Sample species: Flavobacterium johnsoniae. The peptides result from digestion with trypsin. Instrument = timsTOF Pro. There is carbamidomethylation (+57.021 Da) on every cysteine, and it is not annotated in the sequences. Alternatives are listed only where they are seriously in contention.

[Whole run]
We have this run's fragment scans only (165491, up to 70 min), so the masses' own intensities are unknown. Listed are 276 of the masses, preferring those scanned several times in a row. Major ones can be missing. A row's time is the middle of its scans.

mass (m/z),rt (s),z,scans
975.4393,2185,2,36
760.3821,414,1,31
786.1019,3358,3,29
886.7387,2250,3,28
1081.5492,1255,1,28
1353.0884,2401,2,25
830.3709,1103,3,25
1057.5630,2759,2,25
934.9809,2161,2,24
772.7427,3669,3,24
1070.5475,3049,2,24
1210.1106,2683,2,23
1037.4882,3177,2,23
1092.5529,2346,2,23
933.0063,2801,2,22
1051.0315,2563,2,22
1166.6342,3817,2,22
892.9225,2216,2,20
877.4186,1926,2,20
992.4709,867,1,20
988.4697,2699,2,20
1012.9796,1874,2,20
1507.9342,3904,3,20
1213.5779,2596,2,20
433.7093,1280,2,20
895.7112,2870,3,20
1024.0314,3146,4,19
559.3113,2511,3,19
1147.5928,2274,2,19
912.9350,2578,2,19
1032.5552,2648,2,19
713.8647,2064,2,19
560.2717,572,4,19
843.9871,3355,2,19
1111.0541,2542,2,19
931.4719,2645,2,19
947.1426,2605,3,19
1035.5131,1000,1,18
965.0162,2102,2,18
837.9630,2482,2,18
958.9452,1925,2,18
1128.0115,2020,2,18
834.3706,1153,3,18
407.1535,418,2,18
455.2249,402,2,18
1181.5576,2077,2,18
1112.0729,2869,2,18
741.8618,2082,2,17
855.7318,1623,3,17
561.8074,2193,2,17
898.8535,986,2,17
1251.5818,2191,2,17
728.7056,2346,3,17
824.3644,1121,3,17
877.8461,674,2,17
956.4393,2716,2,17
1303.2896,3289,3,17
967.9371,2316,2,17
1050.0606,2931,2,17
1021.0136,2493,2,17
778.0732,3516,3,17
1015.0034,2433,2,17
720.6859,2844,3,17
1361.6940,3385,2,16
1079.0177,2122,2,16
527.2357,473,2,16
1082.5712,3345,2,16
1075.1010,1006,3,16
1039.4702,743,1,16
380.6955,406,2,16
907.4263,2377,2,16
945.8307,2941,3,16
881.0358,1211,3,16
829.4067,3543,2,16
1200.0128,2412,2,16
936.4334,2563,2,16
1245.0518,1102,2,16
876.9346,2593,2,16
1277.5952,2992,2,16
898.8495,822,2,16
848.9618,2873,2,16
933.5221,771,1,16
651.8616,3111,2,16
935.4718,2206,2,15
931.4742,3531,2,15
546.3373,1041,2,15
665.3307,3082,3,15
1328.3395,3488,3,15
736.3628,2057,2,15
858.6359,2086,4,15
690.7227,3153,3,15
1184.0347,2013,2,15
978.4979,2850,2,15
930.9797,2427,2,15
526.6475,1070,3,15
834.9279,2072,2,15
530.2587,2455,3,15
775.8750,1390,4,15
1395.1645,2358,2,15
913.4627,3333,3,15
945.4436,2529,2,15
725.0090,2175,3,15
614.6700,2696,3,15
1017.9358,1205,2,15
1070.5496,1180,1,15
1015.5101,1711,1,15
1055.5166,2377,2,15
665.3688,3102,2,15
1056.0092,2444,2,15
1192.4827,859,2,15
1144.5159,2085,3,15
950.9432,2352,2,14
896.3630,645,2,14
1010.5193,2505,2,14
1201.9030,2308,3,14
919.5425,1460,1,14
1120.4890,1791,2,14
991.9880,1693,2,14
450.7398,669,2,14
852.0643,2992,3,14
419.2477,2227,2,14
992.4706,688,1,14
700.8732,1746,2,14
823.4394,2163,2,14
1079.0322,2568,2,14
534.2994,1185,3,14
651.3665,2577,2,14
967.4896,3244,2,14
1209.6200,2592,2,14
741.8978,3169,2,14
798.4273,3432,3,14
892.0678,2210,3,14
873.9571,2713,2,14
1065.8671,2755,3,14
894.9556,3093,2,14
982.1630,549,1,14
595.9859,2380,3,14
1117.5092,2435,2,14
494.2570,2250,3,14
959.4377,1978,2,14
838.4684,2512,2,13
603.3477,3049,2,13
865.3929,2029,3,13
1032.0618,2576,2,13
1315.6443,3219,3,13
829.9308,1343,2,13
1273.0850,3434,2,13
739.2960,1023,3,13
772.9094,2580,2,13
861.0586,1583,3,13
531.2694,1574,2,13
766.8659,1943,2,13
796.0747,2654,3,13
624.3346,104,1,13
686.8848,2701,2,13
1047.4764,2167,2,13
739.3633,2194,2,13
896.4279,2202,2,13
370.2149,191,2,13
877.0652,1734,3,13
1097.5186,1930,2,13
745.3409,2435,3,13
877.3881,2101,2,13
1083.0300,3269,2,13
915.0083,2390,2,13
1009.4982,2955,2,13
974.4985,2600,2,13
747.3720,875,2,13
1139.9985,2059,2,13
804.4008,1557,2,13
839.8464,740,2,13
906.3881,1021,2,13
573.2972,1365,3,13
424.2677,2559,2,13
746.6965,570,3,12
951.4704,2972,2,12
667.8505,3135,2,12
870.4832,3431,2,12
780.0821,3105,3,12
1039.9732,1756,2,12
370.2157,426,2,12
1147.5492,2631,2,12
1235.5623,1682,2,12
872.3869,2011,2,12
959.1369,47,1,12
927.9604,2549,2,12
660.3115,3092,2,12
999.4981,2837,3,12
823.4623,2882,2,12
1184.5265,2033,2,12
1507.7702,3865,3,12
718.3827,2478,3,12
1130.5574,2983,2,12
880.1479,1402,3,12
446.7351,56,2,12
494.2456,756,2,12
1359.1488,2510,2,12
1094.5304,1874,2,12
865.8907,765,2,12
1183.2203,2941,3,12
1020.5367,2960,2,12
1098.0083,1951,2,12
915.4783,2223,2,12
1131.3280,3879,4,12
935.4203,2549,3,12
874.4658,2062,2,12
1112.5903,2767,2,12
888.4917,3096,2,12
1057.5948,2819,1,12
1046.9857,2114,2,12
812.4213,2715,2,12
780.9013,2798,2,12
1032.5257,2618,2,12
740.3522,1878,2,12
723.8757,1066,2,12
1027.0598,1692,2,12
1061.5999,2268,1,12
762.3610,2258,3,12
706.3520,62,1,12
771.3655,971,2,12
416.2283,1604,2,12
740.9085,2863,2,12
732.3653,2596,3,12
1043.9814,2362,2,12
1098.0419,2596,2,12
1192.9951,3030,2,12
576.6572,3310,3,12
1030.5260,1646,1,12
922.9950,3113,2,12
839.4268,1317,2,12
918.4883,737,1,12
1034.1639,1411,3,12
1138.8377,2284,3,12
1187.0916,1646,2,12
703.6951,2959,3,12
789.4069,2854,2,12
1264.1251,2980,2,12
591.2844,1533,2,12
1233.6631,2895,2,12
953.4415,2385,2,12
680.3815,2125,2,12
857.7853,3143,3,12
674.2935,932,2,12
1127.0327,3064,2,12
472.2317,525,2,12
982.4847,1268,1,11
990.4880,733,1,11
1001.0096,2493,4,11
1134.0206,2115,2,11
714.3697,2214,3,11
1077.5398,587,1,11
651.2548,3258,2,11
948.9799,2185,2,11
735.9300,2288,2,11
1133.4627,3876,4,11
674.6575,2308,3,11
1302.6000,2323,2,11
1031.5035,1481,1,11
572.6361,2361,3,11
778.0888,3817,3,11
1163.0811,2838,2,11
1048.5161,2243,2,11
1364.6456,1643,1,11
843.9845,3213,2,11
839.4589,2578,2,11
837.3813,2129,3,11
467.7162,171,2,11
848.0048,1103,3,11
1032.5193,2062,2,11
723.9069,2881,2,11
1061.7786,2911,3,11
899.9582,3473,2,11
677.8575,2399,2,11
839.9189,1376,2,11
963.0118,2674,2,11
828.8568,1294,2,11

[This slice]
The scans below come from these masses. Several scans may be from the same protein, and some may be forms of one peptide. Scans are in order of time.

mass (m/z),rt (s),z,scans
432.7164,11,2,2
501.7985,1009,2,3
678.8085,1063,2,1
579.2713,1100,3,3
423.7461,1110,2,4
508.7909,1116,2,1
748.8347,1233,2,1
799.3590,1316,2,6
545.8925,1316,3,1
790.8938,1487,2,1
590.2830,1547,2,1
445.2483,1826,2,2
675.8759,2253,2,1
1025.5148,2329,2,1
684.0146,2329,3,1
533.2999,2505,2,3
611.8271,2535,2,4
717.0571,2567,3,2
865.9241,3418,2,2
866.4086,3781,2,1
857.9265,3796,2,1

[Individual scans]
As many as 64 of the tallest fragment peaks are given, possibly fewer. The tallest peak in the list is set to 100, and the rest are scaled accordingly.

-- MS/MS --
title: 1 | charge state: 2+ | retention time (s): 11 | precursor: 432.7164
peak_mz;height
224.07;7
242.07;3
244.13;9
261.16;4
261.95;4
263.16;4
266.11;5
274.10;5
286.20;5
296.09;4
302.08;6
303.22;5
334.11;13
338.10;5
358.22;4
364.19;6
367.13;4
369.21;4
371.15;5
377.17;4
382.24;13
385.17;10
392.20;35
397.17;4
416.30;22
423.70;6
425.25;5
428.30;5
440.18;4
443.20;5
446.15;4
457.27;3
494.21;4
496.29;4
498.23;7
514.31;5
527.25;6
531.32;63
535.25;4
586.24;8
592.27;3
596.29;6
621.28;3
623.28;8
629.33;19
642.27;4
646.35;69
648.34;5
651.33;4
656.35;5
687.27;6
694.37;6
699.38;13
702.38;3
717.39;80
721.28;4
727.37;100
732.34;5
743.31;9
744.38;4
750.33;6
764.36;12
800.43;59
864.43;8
Candidate: M[Oxidation]ADDLKR
Match confidence: firm
Source protein: Protein translocase subunit SecY (secY, A0A1M7D911)
What each peak is:
y(6)	717.39
y(5)	646.35
y(4)	531.32
y(3)	416.30
y(5)-NH3	629.33
b(3)	334.11
y(6)-H2O	699.38

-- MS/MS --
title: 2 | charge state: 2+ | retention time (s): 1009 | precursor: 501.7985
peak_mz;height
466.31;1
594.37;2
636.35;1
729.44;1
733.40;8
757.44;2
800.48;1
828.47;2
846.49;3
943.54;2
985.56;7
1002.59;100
Candidate: RIPVQYAR
Match confidence: good
Source protein: Protein translocase subunit SecY (secY, A0A1M7D911)
What each peak is:
prec	1002.59
y(6)	733.40
y(7)	846.49
b(5)	594.37
b(7)	828.47
b(6)	757.44
a(7)	800.48
b(4)	466.31
a(6)	729.44
y(5)	636.35

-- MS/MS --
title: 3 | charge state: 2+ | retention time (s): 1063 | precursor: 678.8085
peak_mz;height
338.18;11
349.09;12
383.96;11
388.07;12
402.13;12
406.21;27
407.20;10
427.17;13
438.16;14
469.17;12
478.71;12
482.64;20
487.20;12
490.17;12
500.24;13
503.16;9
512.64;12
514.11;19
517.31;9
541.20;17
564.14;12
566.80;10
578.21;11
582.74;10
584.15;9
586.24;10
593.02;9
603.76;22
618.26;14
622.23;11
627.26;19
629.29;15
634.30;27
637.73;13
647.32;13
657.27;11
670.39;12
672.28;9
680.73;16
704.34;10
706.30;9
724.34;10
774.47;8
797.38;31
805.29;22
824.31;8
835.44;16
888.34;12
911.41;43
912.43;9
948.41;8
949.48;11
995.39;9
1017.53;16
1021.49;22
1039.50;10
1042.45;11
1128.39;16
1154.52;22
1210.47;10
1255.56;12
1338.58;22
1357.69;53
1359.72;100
Candidate: TTDQNYEVMQK
Match confidence: firm
Source protein: Dihydropteroate synthase (Fjoh_3497, A5FE55)
What each peak is:
y(7)	911.41
y(6)	797.38
y(3)	406.21
y(9)	1154.52
y(8)-H2O	1021.49
y(10)	1255.56
y(8)	1039.50

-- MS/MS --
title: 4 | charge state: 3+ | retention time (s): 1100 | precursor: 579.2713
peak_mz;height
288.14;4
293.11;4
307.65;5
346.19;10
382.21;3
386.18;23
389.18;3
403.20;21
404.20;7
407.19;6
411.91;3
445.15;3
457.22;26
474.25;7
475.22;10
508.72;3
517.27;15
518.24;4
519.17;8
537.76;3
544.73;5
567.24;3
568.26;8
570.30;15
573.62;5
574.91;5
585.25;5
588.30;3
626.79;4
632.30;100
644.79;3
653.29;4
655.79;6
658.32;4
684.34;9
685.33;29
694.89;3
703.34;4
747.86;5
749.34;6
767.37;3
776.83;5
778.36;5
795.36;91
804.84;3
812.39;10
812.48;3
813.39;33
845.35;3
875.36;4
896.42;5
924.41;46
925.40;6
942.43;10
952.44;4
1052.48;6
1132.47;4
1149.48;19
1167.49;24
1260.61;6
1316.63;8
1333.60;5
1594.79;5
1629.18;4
Candidate: RTTTGDYEQD[Dehydrated]LAGGNR
Match confidence: good
Source protein: Protein translocase subunit SecY (secY, A0A1M7D911)
What each peak is:
b(6)	632.30
b(7)	795.36
b(8)	924.41
y(5)-NH3	457.22
y(4)-NH3	386.18
y(4)	403.20
b(10)	1149.48
b(5)	517.27
y(6)-NH3	570.30
y(3)	346.19
y(8)	812.39
y(7)	684.34
y(5)	474.25
b(9)	1052.48
b(12)	1333.60
b(6)-H2O++	307.65
b(10)-NH3	1132.47
internal-YE	293.11
b(7)-H2O++	389.18
a(7)	767.37

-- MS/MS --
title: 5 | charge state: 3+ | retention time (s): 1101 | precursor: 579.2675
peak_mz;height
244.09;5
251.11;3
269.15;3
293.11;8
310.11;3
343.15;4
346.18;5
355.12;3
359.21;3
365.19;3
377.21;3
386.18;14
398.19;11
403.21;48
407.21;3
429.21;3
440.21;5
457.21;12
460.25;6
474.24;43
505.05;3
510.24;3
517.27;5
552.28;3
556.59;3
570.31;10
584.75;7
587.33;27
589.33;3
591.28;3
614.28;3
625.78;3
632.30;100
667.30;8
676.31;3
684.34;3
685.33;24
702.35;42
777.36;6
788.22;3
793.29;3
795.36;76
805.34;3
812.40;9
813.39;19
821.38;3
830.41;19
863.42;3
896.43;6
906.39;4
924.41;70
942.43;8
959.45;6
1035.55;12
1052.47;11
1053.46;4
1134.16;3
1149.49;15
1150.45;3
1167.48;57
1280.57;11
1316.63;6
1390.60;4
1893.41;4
Same precursor as scan 4 and at about the same time. A modification may sit on another residue here, which would move the fragments between the two sites. The peaks in common include that scan's b(5), b(6), b(7), b(10), y(3), y(4) and y(5).
Candidate: RTTTGDYE[Dehydrated]QDLAGGNR
Match confidence: good
Source protein: Protein translocase subunit SecY (secY, A0A1M7D911)
What each peak is:
b(6)	632.30
b(7)	795.36
y(9)-NH3	924.41
y(4)	403.21
y(5)	474.24
y(7)	702.35
y(6)	587.33
y(7)-NH3	685.33
y(8)-NH3	813.39
y(8)	830.41
b(10)	1149.49
y(4)-NH3	386.18
y(5)-NH3	457.21
b(7)++	398.19
y(6)-NH3	570.31
y(8)-H2O	812.40
b(12)++	667.30
b(7)-H2O	777.36
b(4)	460.25
y(3)	346.18
internal-QD	244.09
b(5)	517.27
b(8)	906.39
b(13)	1390.60
y(7)-H2O	684.34
b(3)	359.21
b(6)-H2O	614.28

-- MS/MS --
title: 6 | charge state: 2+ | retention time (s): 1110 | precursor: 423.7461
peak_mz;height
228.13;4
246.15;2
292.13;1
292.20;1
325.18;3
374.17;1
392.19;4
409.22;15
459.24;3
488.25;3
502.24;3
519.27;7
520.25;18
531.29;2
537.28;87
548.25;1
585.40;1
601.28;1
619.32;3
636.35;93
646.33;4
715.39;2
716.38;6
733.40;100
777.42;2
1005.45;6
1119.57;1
Candidate: IPVQYAR
Match confidence: firm
Source protein: Protein translocase subunit SecY (secY, A0A1M7D911)
What each peak is:
y(6)	733.40
y(5)	636.35
y(4)	537.28
y(4)-NH3	520.25
y(3)	409.22
y(4)-H2O	519.27
y(3)-NH3	392.19
internal-VQ	228.13
y(5)-NH3	619.32
internal-PVQY	488.25
y(2)	246.15
internal-QY	292.13
b(3)-H2O	292.20

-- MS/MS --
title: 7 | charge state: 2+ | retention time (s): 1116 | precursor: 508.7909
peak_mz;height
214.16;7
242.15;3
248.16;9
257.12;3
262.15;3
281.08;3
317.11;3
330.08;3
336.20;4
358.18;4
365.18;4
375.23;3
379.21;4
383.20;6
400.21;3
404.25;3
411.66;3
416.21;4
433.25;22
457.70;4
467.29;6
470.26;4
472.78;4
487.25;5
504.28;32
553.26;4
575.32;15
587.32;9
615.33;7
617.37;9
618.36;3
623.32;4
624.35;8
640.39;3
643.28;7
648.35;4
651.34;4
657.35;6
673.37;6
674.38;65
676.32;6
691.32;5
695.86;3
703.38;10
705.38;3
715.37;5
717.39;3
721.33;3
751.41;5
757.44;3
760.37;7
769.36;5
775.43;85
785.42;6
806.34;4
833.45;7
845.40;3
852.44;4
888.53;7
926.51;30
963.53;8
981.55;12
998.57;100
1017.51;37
Candidate: QLTGLAGQTK
Match confidence: firm
Source protein: Protein translocase subunit SecY (secY, A0A1M7D911)
What each peak is:
y(8)	775.43
y(7)	674.38
y(5)	504.28
y(4)	433.25
y(6)	617.37
y(2)	248.16
a(2)	214.16
y(9)	888.53
y(7)-NH3	657.35
b(4)-NH3	383.20
y(5)-NH3	487.25
b(8)-H2O	751.41
y(8)-H2O++	379.21
y(4)-NH3	416.21
b(2)	242.15
internal-AGQ	257.12

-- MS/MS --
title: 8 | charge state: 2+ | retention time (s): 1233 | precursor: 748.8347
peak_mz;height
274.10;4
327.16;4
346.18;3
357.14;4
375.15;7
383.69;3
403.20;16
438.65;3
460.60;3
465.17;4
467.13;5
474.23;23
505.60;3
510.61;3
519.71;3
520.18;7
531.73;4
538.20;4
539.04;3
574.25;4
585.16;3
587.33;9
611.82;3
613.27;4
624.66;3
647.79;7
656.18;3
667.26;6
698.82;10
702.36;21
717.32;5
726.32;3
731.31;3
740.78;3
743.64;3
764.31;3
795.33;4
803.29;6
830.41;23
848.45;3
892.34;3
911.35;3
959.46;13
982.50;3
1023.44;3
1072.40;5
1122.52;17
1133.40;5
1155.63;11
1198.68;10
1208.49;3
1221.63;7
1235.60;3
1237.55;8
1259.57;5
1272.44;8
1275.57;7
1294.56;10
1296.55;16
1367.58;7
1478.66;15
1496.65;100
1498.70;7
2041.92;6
Relative to scan 5, the neutral mass is about 239.13 Da lighter. Recurring here: that scan's y(3), y(4), y(6), y(7) and y(8). Shifted by that mass: that scan's b(8) to 667.26 (b(6) here).
Candidate: TTGDYEQDLAGGNR
Match confidence: firm
Source protein: Protein translocase subunit SecY (secY, A0A1M7D911)
What each peak is:
prec	1496.65
y(8)	830.41
y(7)	702.36
y(10)	1122.52
y(4)	403.20
y(9)	959.46
y(12)	1294.56
y(6)	587.33
y(11)	1237.55
b(4)	375.15
y(12)++	647.79
b(6)	667.26
b(4)-H2O	357.14
internal-TGD	274.10
b(7)	795.33
b(8)-H2O	892.34
b(9)	1023.44
y(3)	346.18
b(12)	1208.49

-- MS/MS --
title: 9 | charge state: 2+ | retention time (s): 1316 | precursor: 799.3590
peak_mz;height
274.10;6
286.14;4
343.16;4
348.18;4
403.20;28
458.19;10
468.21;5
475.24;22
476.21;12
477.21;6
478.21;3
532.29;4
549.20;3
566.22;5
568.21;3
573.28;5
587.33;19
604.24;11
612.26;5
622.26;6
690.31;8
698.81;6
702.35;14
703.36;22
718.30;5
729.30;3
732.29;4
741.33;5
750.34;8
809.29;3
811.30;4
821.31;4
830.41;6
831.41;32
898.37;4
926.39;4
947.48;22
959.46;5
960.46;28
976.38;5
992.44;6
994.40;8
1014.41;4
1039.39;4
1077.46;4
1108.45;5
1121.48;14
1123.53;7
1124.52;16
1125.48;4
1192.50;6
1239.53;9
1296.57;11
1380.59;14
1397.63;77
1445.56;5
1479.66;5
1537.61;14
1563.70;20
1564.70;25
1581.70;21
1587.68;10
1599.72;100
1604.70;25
Relative to scan 8, the neutral mass is about 101.05 Da heavier. Recurring here: scan 8's y(4), y(6), y(7), y(8) and y(9).
Candidate: TTTGDYEQDLAGGNR
Match confidence: good
Source protein: Protein translocase subunit SecY (secY, A0A1M7D911)
What each peak is:
y(4)	403.20
y(6)	587.33
y(7)	702.35
b(5)-H2O	458.19
y(8)	830.41
y(9)	959.46
b(3)-H2O	286.14
b(4)-H2O	343.16

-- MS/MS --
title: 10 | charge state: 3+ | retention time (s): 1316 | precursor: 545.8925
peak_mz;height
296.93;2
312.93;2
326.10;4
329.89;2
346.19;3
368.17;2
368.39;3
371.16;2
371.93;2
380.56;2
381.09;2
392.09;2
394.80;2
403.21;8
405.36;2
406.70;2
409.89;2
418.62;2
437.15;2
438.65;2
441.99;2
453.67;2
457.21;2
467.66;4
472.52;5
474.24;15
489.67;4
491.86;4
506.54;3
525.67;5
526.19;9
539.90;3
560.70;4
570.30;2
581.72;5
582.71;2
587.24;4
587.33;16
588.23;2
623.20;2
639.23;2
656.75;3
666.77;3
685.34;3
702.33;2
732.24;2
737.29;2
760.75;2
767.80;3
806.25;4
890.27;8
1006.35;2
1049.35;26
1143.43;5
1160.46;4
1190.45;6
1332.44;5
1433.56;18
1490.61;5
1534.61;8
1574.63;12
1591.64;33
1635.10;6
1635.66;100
Against scan 8, this peptide measures about 139.00 Da heavier. Shared peaks include scan 8's y(3), y(4) and y(6). Shifted by that mass: scan 8's b(6) to 806.25 (b(7) here), y(12) to 1433.56 (y(13) here).
Candidate: TTTGDYEQDLAGGNR + a calcium ion in place of two protons (+37.947 Da) (site open)
Match confidence: good
Source protein: Protein translocase subunit SecY (secY, A0A1M7D911)
What each peak is:
prec	1635.66
b(9)	1049.35
y(13)	1433.56
y(6)	587.33
y(5)	474.24
y(14)	1534.61
y(4)	403.21
y(10)-NH3	1143.43
b(7)	806.25
y(10)	1160.46
y(3)	346.19
y(12)++	666.77
prec-H2O+++	539.90
y(7)-NH3	685.34
y(14)++	767.80
y(5)-NH3	457.21
y(6)-NH3	570.30
y(8)-H2O++	406.70

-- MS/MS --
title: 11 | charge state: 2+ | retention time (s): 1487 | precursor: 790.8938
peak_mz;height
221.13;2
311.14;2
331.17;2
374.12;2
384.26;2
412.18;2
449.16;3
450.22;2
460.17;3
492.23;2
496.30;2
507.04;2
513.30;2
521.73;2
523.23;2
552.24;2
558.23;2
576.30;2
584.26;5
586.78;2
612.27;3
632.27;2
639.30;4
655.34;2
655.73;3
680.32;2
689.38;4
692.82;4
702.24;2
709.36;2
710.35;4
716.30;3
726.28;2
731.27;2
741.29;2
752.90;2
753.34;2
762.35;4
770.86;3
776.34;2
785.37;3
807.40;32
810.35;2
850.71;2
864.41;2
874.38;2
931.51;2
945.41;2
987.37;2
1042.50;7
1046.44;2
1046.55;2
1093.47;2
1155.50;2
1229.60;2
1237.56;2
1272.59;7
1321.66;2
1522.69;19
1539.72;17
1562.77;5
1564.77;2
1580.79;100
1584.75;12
Candidate: YKNEDEIISQVDK
Match confidence: good
Source protein: Dihydropteroate synthase (Fjoh_3497, A5FE55)
What each peak is:
prec	1580.79
y(11)-NH3	1272.59
y(6)	689.38
b(7)-H2O	874.38
y(5)	576.30
b(5)-H2O	632.27
y(9)	1046.55
y(12)++	709.36
y(8)	931.51

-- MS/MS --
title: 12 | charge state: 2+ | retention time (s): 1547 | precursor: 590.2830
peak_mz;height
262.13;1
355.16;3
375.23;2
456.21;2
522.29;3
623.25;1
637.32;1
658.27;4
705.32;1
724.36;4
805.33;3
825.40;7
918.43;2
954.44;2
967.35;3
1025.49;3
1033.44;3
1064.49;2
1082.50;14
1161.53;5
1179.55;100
Candidate: PGAETSDFLDK
Match confidence: firm
Source protein: Protein translocase subunit SecY (secY, A0A1M7D911)
What each peak is:
prec	1179.55
y(10)	1082.50
y(7)	825.40
y(6)	724.36
b(7)	658.27
y(9)	1025.49
b(10)	1033.44
b(4)	355.16
y(4)	522.29
b(8)	805.33
y(8)	954.44
y(3)	375.23
b(9)	918.43
b(5)	456.21
y(10)-H2O	1064.49
y(5)	637.32

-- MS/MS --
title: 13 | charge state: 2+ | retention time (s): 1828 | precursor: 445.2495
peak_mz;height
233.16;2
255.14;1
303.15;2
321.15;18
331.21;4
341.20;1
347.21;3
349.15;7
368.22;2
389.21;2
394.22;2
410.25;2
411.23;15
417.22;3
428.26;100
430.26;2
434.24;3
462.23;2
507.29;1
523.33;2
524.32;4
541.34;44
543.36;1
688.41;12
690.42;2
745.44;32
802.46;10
Candidate: SGGFIPGVR
Match confidence: firm
Source protein: Protein translocase subunit SecY (secY, A0A1M7D911)
What each peak is:
y(4)	428.26
y(5)	541.34
y(7)	745.44
a(4)	321.15
y(4)-NH3	411.23
y(6)	688.41
y(8)	802.46
b(4)	349.15
y(3)	331.21
y(5)-NH3	524.32
b(5)	462.23

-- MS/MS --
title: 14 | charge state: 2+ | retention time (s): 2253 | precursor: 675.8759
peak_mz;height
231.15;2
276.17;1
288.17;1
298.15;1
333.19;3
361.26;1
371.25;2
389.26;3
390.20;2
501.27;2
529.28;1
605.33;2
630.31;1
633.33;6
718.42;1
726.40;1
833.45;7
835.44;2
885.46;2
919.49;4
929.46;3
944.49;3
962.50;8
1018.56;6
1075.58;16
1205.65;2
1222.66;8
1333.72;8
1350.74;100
Candidate: KFIESLSNVWK
Match confidence: firm
Source protein: Protein translocase subunit SecY (secY, A0A1M7D911)
What each peak is:
prec	1350.74
y(9)	1075.58
y(10)	1222.66
y(8)	962.50
y(7)	833.45
b(9)	1018.56
y(5)	633.33
b(8)	919.49
y(2)	333.19
b(3)	389.26
y(8)-H2O	944.49
b(4)-NH3	501.27
b(5)	605.33
b(3)-H2O	371.25
b(6)	718.42
b(2)	276.17
y(4)-NH3	529.28
a(3)	361.26

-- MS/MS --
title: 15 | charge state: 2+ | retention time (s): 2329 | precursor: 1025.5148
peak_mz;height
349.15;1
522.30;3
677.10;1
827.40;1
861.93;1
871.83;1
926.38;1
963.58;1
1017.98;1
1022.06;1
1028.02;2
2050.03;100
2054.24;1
Candidate: SGGFIPGVRPGAETSDFLDK
Match confidence: tentative
Source protein: Protein translocase subunit SecY (secY, A0A1M7D911), if the peptide is right
What each peak is:
prec	2050.03
y(4)	522.30
b(4)	349.15

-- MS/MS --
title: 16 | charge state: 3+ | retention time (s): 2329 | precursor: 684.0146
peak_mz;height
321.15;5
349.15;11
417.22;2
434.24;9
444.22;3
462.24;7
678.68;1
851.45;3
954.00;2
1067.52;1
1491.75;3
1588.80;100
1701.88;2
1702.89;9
Against scan 13, this peptide measures about 1160.54 Da heavier. Shared peaks include scan 13's b(4) and b(5). Shifted by that mass: that scan's y(3) to 1491.75 (y(14) here), y(4) to 1588.80 (y(15) here), y(5) to 1701.88 (y(16) here).
Candidate: SGGFIPGVRPGAETSDFLDK
Match confidence: tentative
Source protein: Protein translocase subunit SecY (secY, A0A1M7D911), if the peptide is right
What each peak is:
y(15)	1588.80
b(4)	349.15
a(5)	434.24
b(5)	462.24
a(4)	321.15
y(16)++	851.45
b(5)-H2O	444.22
y(14)	1491.75
y(16)	1701.88

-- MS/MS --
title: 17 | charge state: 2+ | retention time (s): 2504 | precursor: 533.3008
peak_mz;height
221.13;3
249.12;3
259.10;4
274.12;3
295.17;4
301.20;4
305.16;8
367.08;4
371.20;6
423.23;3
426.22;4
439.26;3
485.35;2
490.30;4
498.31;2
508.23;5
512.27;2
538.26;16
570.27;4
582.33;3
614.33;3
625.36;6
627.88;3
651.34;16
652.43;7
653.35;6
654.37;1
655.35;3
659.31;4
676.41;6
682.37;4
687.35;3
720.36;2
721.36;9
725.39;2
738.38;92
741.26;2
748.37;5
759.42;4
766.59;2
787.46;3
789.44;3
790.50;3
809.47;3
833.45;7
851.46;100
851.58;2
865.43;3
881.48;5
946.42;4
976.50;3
Candidate: TLLSIDTFR
Match confidence: firm
Source protein: Dihydropteroate synthase (Fjoh_3497, A5FE55)
What each peak is:
y(7)	851.46
y(6)	738.38
y(5)	651.34
y(4)	538.26
y(2)-NH3	305.16
y(7)-H2O	833.45
b(6)-H2O	625.36
internal-TF-CO	221.13
internal-TF	249.12
y(3)	423.23
y(6)-H2O	720.36

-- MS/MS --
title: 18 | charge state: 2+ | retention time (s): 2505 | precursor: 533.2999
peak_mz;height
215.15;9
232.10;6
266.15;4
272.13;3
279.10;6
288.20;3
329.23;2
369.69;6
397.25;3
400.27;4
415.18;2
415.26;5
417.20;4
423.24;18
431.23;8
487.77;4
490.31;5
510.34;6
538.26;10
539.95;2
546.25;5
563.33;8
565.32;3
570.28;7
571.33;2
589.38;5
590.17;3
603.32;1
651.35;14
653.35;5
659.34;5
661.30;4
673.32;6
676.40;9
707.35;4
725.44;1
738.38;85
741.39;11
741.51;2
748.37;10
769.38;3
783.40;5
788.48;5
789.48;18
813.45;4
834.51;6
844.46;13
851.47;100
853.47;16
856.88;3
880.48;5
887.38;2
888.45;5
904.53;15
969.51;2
Same precursor as scan 17 and at about the same time. Shared peaks include that scan's y(3), y(4), y(5), y(6) and y(7).
Candidate: TLLSIDTFR
Match confidence: firm
Source protein: Dihydropteroate synthase (Fjoh_3497, A5FE55)
What each peak is:
y(7)	851.47
y(6)	738.38
y(3)	423.24
y(5)	651.35
y(4)	538.26
y(6)++	369.69
b(5)-H2O	510.34
b(4)	415.26
internal-SIDT	417.20
b(4)-H2O	397.25

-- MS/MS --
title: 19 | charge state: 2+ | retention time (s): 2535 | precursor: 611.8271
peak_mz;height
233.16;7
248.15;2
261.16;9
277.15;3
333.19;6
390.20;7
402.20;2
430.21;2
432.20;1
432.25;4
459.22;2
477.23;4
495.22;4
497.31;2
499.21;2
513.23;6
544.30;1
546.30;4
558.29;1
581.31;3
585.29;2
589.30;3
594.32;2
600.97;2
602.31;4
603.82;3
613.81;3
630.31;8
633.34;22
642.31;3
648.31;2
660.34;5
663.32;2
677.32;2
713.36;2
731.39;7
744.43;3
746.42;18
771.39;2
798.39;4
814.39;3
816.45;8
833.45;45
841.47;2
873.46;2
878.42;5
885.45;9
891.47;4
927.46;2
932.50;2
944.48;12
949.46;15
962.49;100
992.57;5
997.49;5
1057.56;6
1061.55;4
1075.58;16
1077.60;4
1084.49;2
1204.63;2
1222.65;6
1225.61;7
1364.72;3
Against scan 14, this peptide measures about 128.10 Da lighter. Shared peaks include scan 14's y(2), y(5), y(7), y(8) and y(9). Moved by the same mass: that scan's b(3) to 261.16 (b(2) here), b(5) to 477.23 (b(4) here).
Candidate: FIESLSNVWK
Match confidence: firm
Source protein: Protein translocase subunit SecY (secY, A0A1M7D911)
What each peak is:
y(8)	962.49
y(7)	833.45
y(5)	633.34
y(6)	746.42
y(9)	1075.58
y(8)-H2O	944.48
b(2)	261.16
b(3)	390.20
y(2)	333.19
prec	1222.65
y(9)-H2O	1057.56
y(4)	546.30
b(4)	477.23
b(4)-H2O	459.22

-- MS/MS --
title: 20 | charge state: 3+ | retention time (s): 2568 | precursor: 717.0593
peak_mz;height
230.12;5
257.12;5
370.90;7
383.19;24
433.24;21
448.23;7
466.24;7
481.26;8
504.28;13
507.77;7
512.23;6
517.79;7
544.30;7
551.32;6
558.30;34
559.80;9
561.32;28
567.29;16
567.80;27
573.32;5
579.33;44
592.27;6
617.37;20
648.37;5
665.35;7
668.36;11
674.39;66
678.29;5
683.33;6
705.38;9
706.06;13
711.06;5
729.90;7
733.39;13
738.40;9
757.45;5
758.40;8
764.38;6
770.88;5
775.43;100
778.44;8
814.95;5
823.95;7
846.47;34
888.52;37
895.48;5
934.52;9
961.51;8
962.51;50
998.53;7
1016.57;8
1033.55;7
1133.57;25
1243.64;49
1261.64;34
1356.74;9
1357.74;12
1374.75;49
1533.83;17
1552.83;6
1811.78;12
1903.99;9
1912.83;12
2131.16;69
Against scan 7, the neutral mass is about 1132.59 Da heavier. Recurring here: that scan's y(4), y(5), y(6), y(7), y(8) and y(9). Shifted by that mass: that scan's b(2) to 1374.75 (b(14) here).
Candidate: GAHVTLPGIDATQLTGLAGQTK
Match confidence: firm
Source protein: Protein translocase subunit SecY (secY, A0A1M7D911)
What each peak is:
y(8)	775.43
y(7)	674.39
b(13)-H2O	1243.64
b(14)	1374.75
b(6)	579.33
y(9)	888.52
b(9)	846.47
b(13)	1261.64
b(12)-H2O++	558.30
b(6)-H2O	561.32
internal-PGID	383.19
y(4)	433.24
y(6)	617.37
b(12)++	567.29
y(5)	504.28
b(8)	733.39
b(14)-H2O isotope	1357.74
b(14)-H2O	1356.74
b(15)++	738.40
y(10)	1016.57
b(10)++	481.26
b(10)	961.51
y(8)-NH3	758.40
b(15)-NH3++	729.90
b(11)-H2O++	507.77
b(5)-H2O	448.23
b(5)	466.24
y(16)-H2O	1552.83
b(17)-NH3++	814.95
prec-H2O+++	711.06

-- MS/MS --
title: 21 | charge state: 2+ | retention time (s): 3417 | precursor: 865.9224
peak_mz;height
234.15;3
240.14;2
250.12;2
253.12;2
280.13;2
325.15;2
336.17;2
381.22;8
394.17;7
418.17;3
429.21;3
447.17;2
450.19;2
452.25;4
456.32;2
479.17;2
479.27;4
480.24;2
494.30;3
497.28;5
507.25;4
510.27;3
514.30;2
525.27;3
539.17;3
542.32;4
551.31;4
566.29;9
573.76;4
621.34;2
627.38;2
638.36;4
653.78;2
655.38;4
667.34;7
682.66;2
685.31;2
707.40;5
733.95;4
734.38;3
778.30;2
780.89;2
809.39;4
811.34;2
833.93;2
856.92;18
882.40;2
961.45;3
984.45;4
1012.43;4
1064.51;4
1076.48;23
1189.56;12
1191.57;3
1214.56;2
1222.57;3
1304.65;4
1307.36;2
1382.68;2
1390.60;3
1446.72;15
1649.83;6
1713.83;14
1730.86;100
Candidate: NGLGSILDM[Oxidation]FTGGAFSK
Match confidence: firm
Source protein: Protein translocase subunit SecY (secY, A0A1M7D911)
What each peak is:
prec	1730.86
y(10)	1076.48
prec-H2O++	856.92
y(14)	1446.72
y(11)	1189.56
y(6)	566.29
y(3)	381.22
y(7)	667.34
b(7)-NH3	638.36
y(4)	452.25
b(10)	1064.51
b(7)	655.38
b(5)	429.21
y(2)	234.15
b(6)-NH3	525.27
y(9)	961.45
b(12)	1222.57
a(7)	627.38
b(4)-NH3	325.15
prec-CH4SO++	833.93

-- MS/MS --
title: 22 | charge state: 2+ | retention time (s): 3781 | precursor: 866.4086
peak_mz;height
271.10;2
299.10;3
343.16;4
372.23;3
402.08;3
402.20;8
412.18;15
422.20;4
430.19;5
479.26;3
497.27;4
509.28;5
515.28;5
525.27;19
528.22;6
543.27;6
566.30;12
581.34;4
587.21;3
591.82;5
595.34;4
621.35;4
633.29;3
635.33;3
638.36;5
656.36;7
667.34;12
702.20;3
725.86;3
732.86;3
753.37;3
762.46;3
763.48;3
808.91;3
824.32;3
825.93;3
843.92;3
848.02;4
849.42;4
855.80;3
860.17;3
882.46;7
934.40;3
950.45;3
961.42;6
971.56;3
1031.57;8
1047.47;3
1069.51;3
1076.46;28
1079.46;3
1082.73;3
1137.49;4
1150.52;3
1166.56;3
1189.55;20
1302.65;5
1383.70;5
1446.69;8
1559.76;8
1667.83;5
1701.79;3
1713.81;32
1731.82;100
Compared with scan 21, this peptide measures about 0.97 Da heavier. The peaks in common include that scan's y(6), y(7), y(10), y(11) and y(14). Shifted by that mass: that scan's b(5) to 430.19, b(7) to 656.36.
Candidate: N[Deamidated]GLGSILDM[Oxidation]FTGGAFSK
Match confidence: good
Source protein: Protein translocase subunit SecY (secY, A0A1M7D911)
What each peak is:
prec	1731.82
y(10)	1076.46
y(11)	1189.55
b(6)-H2O	525.27
b(5)-H2O	412.18
y(6)	566.30
y(7)	667.34
y(14)	1446.69
y(15)	1559.76
a(5)	402.20
b(7)	656.36
b(6)	543.27
y(12)	1302.65
y(5)	509.28
b(7)-H2O	638.36
b(5)	430.19
a(6)	515.28
b(4)	343.16
b(11)	1166.56
b(10)-H2O	1047.47
b(8)-H2O	753.37
y(16)++	808.91

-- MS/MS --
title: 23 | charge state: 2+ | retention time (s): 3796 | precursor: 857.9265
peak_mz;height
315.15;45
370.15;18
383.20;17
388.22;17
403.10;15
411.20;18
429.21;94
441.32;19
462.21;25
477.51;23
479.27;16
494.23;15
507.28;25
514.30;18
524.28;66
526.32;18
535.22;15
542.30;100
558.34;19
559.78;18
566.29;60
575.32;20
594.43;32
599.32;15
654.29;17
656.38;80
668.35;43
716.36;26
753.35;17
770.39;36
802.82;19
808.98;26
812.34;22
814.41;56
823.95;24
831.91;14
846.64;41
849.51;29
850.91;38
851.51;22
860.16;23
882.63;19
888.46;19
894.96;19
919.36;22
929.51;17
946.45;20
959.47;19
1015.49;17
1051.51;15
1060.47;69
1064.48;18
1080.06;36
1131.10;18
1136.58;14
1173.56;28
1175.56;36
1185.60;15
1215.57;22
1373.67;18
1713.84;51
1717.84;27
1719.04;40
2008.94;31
Against scan 21, the neutral mass is about 15.99 Da lighter. The peaks in common include that scan's b(5) and y(6). Shifted by that mass: scan 21's y(10) to 1060.47, y(11) to 1173.56.
Candidate: NGLGSILDMFTGGAFSK
Match confidence: good
Source protein: Protein translocase subunit SecY (secY, A0A1M7D911)
What each peak is:
b(6)	542.30
b(5)	429.21
y(10)	1060.47
b(6)-H2O	524.28
y(6)	566.29
y(8)	814.41
b(8)	770.39
y(11)	1173.56
b(5)-H2O	411.20
y(13)	1373.67
a(6)	514.30

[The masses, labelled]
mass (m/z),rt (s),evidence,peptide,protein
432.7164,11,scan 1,M[Oxidation]ADDLKR,secY
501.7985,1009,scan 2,RIPVQYAR,secY
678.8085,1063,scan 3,TTDQNYEVMQK,Dihydropteroate synthase (A5FE55)
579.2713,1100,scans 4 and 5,RTTTGDYEQD[Dehydrated]LAGGNR,secY
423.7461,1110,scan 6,IPVQYAR,secY
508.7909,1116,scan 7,QLTGLAGQTK,secY
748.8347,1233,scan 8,TTGDYEQDLAGGNR,secY
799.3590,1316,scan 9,TTTGDYEQDLAGGNR,secY
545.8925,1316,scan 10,TTTGDYEQDLAGGNR + a calcium ion in place of two protons (+37.947 Da) (site open),secY
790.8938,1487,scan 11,YKNEDEIISQVDK,Dihydropteroate synthase (A5FE55)
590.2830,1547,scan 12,PGAETSDFLDK,secY
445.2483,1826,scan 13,SGGFIPGVR,secY
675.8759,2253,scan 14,KFIESLSNVWK,secY
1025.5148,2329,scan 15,SGGFIPGVRPGAETSDFLDK (uncertain),"secY, if the peptide is right"
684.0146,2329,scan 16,SGGFIPGVRPGAETSDFLDK (uncertain),"secY, if the peptide is right"
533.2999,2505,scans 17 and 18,TLLSIDTFR,Dihydropteroate synthase (A5FE55)
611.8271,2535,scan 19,FIESLSNVWK,secY
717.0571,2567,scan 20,GAHVTLPGIDATQLTGLAGQTK,secY
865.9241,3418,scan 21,NGLGSILDM[Oxidation]FTGGAFSK,secY
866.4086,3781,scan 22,N[Deamidated]GLGSILDM[Oxidation]FTGGAFSK,secY
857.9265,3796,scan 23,NGLGSILDMFTGGAFSK,secY

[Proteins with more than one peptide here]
- Scans 1, 2, 4, 5, 6, 7, 8, 9, 10, 12, 13, 14, 19, 20, 21, 22 and 23: 13 peptides of Protein translocase subunit SecY (secY, A0A1M7D911). These scans cover residues 3-13, 34-72, 243-266 and 343-369 of its 448 residues. Scans 15 and 16 may belong here too.
- Scans 3, 11, 17 and 18: 3 peptides of Dihydropteroate synthase (Fjoh_3497, A5FE55). These scans cover residues 34-46, 92-100 and 193-203 of its 273 residues.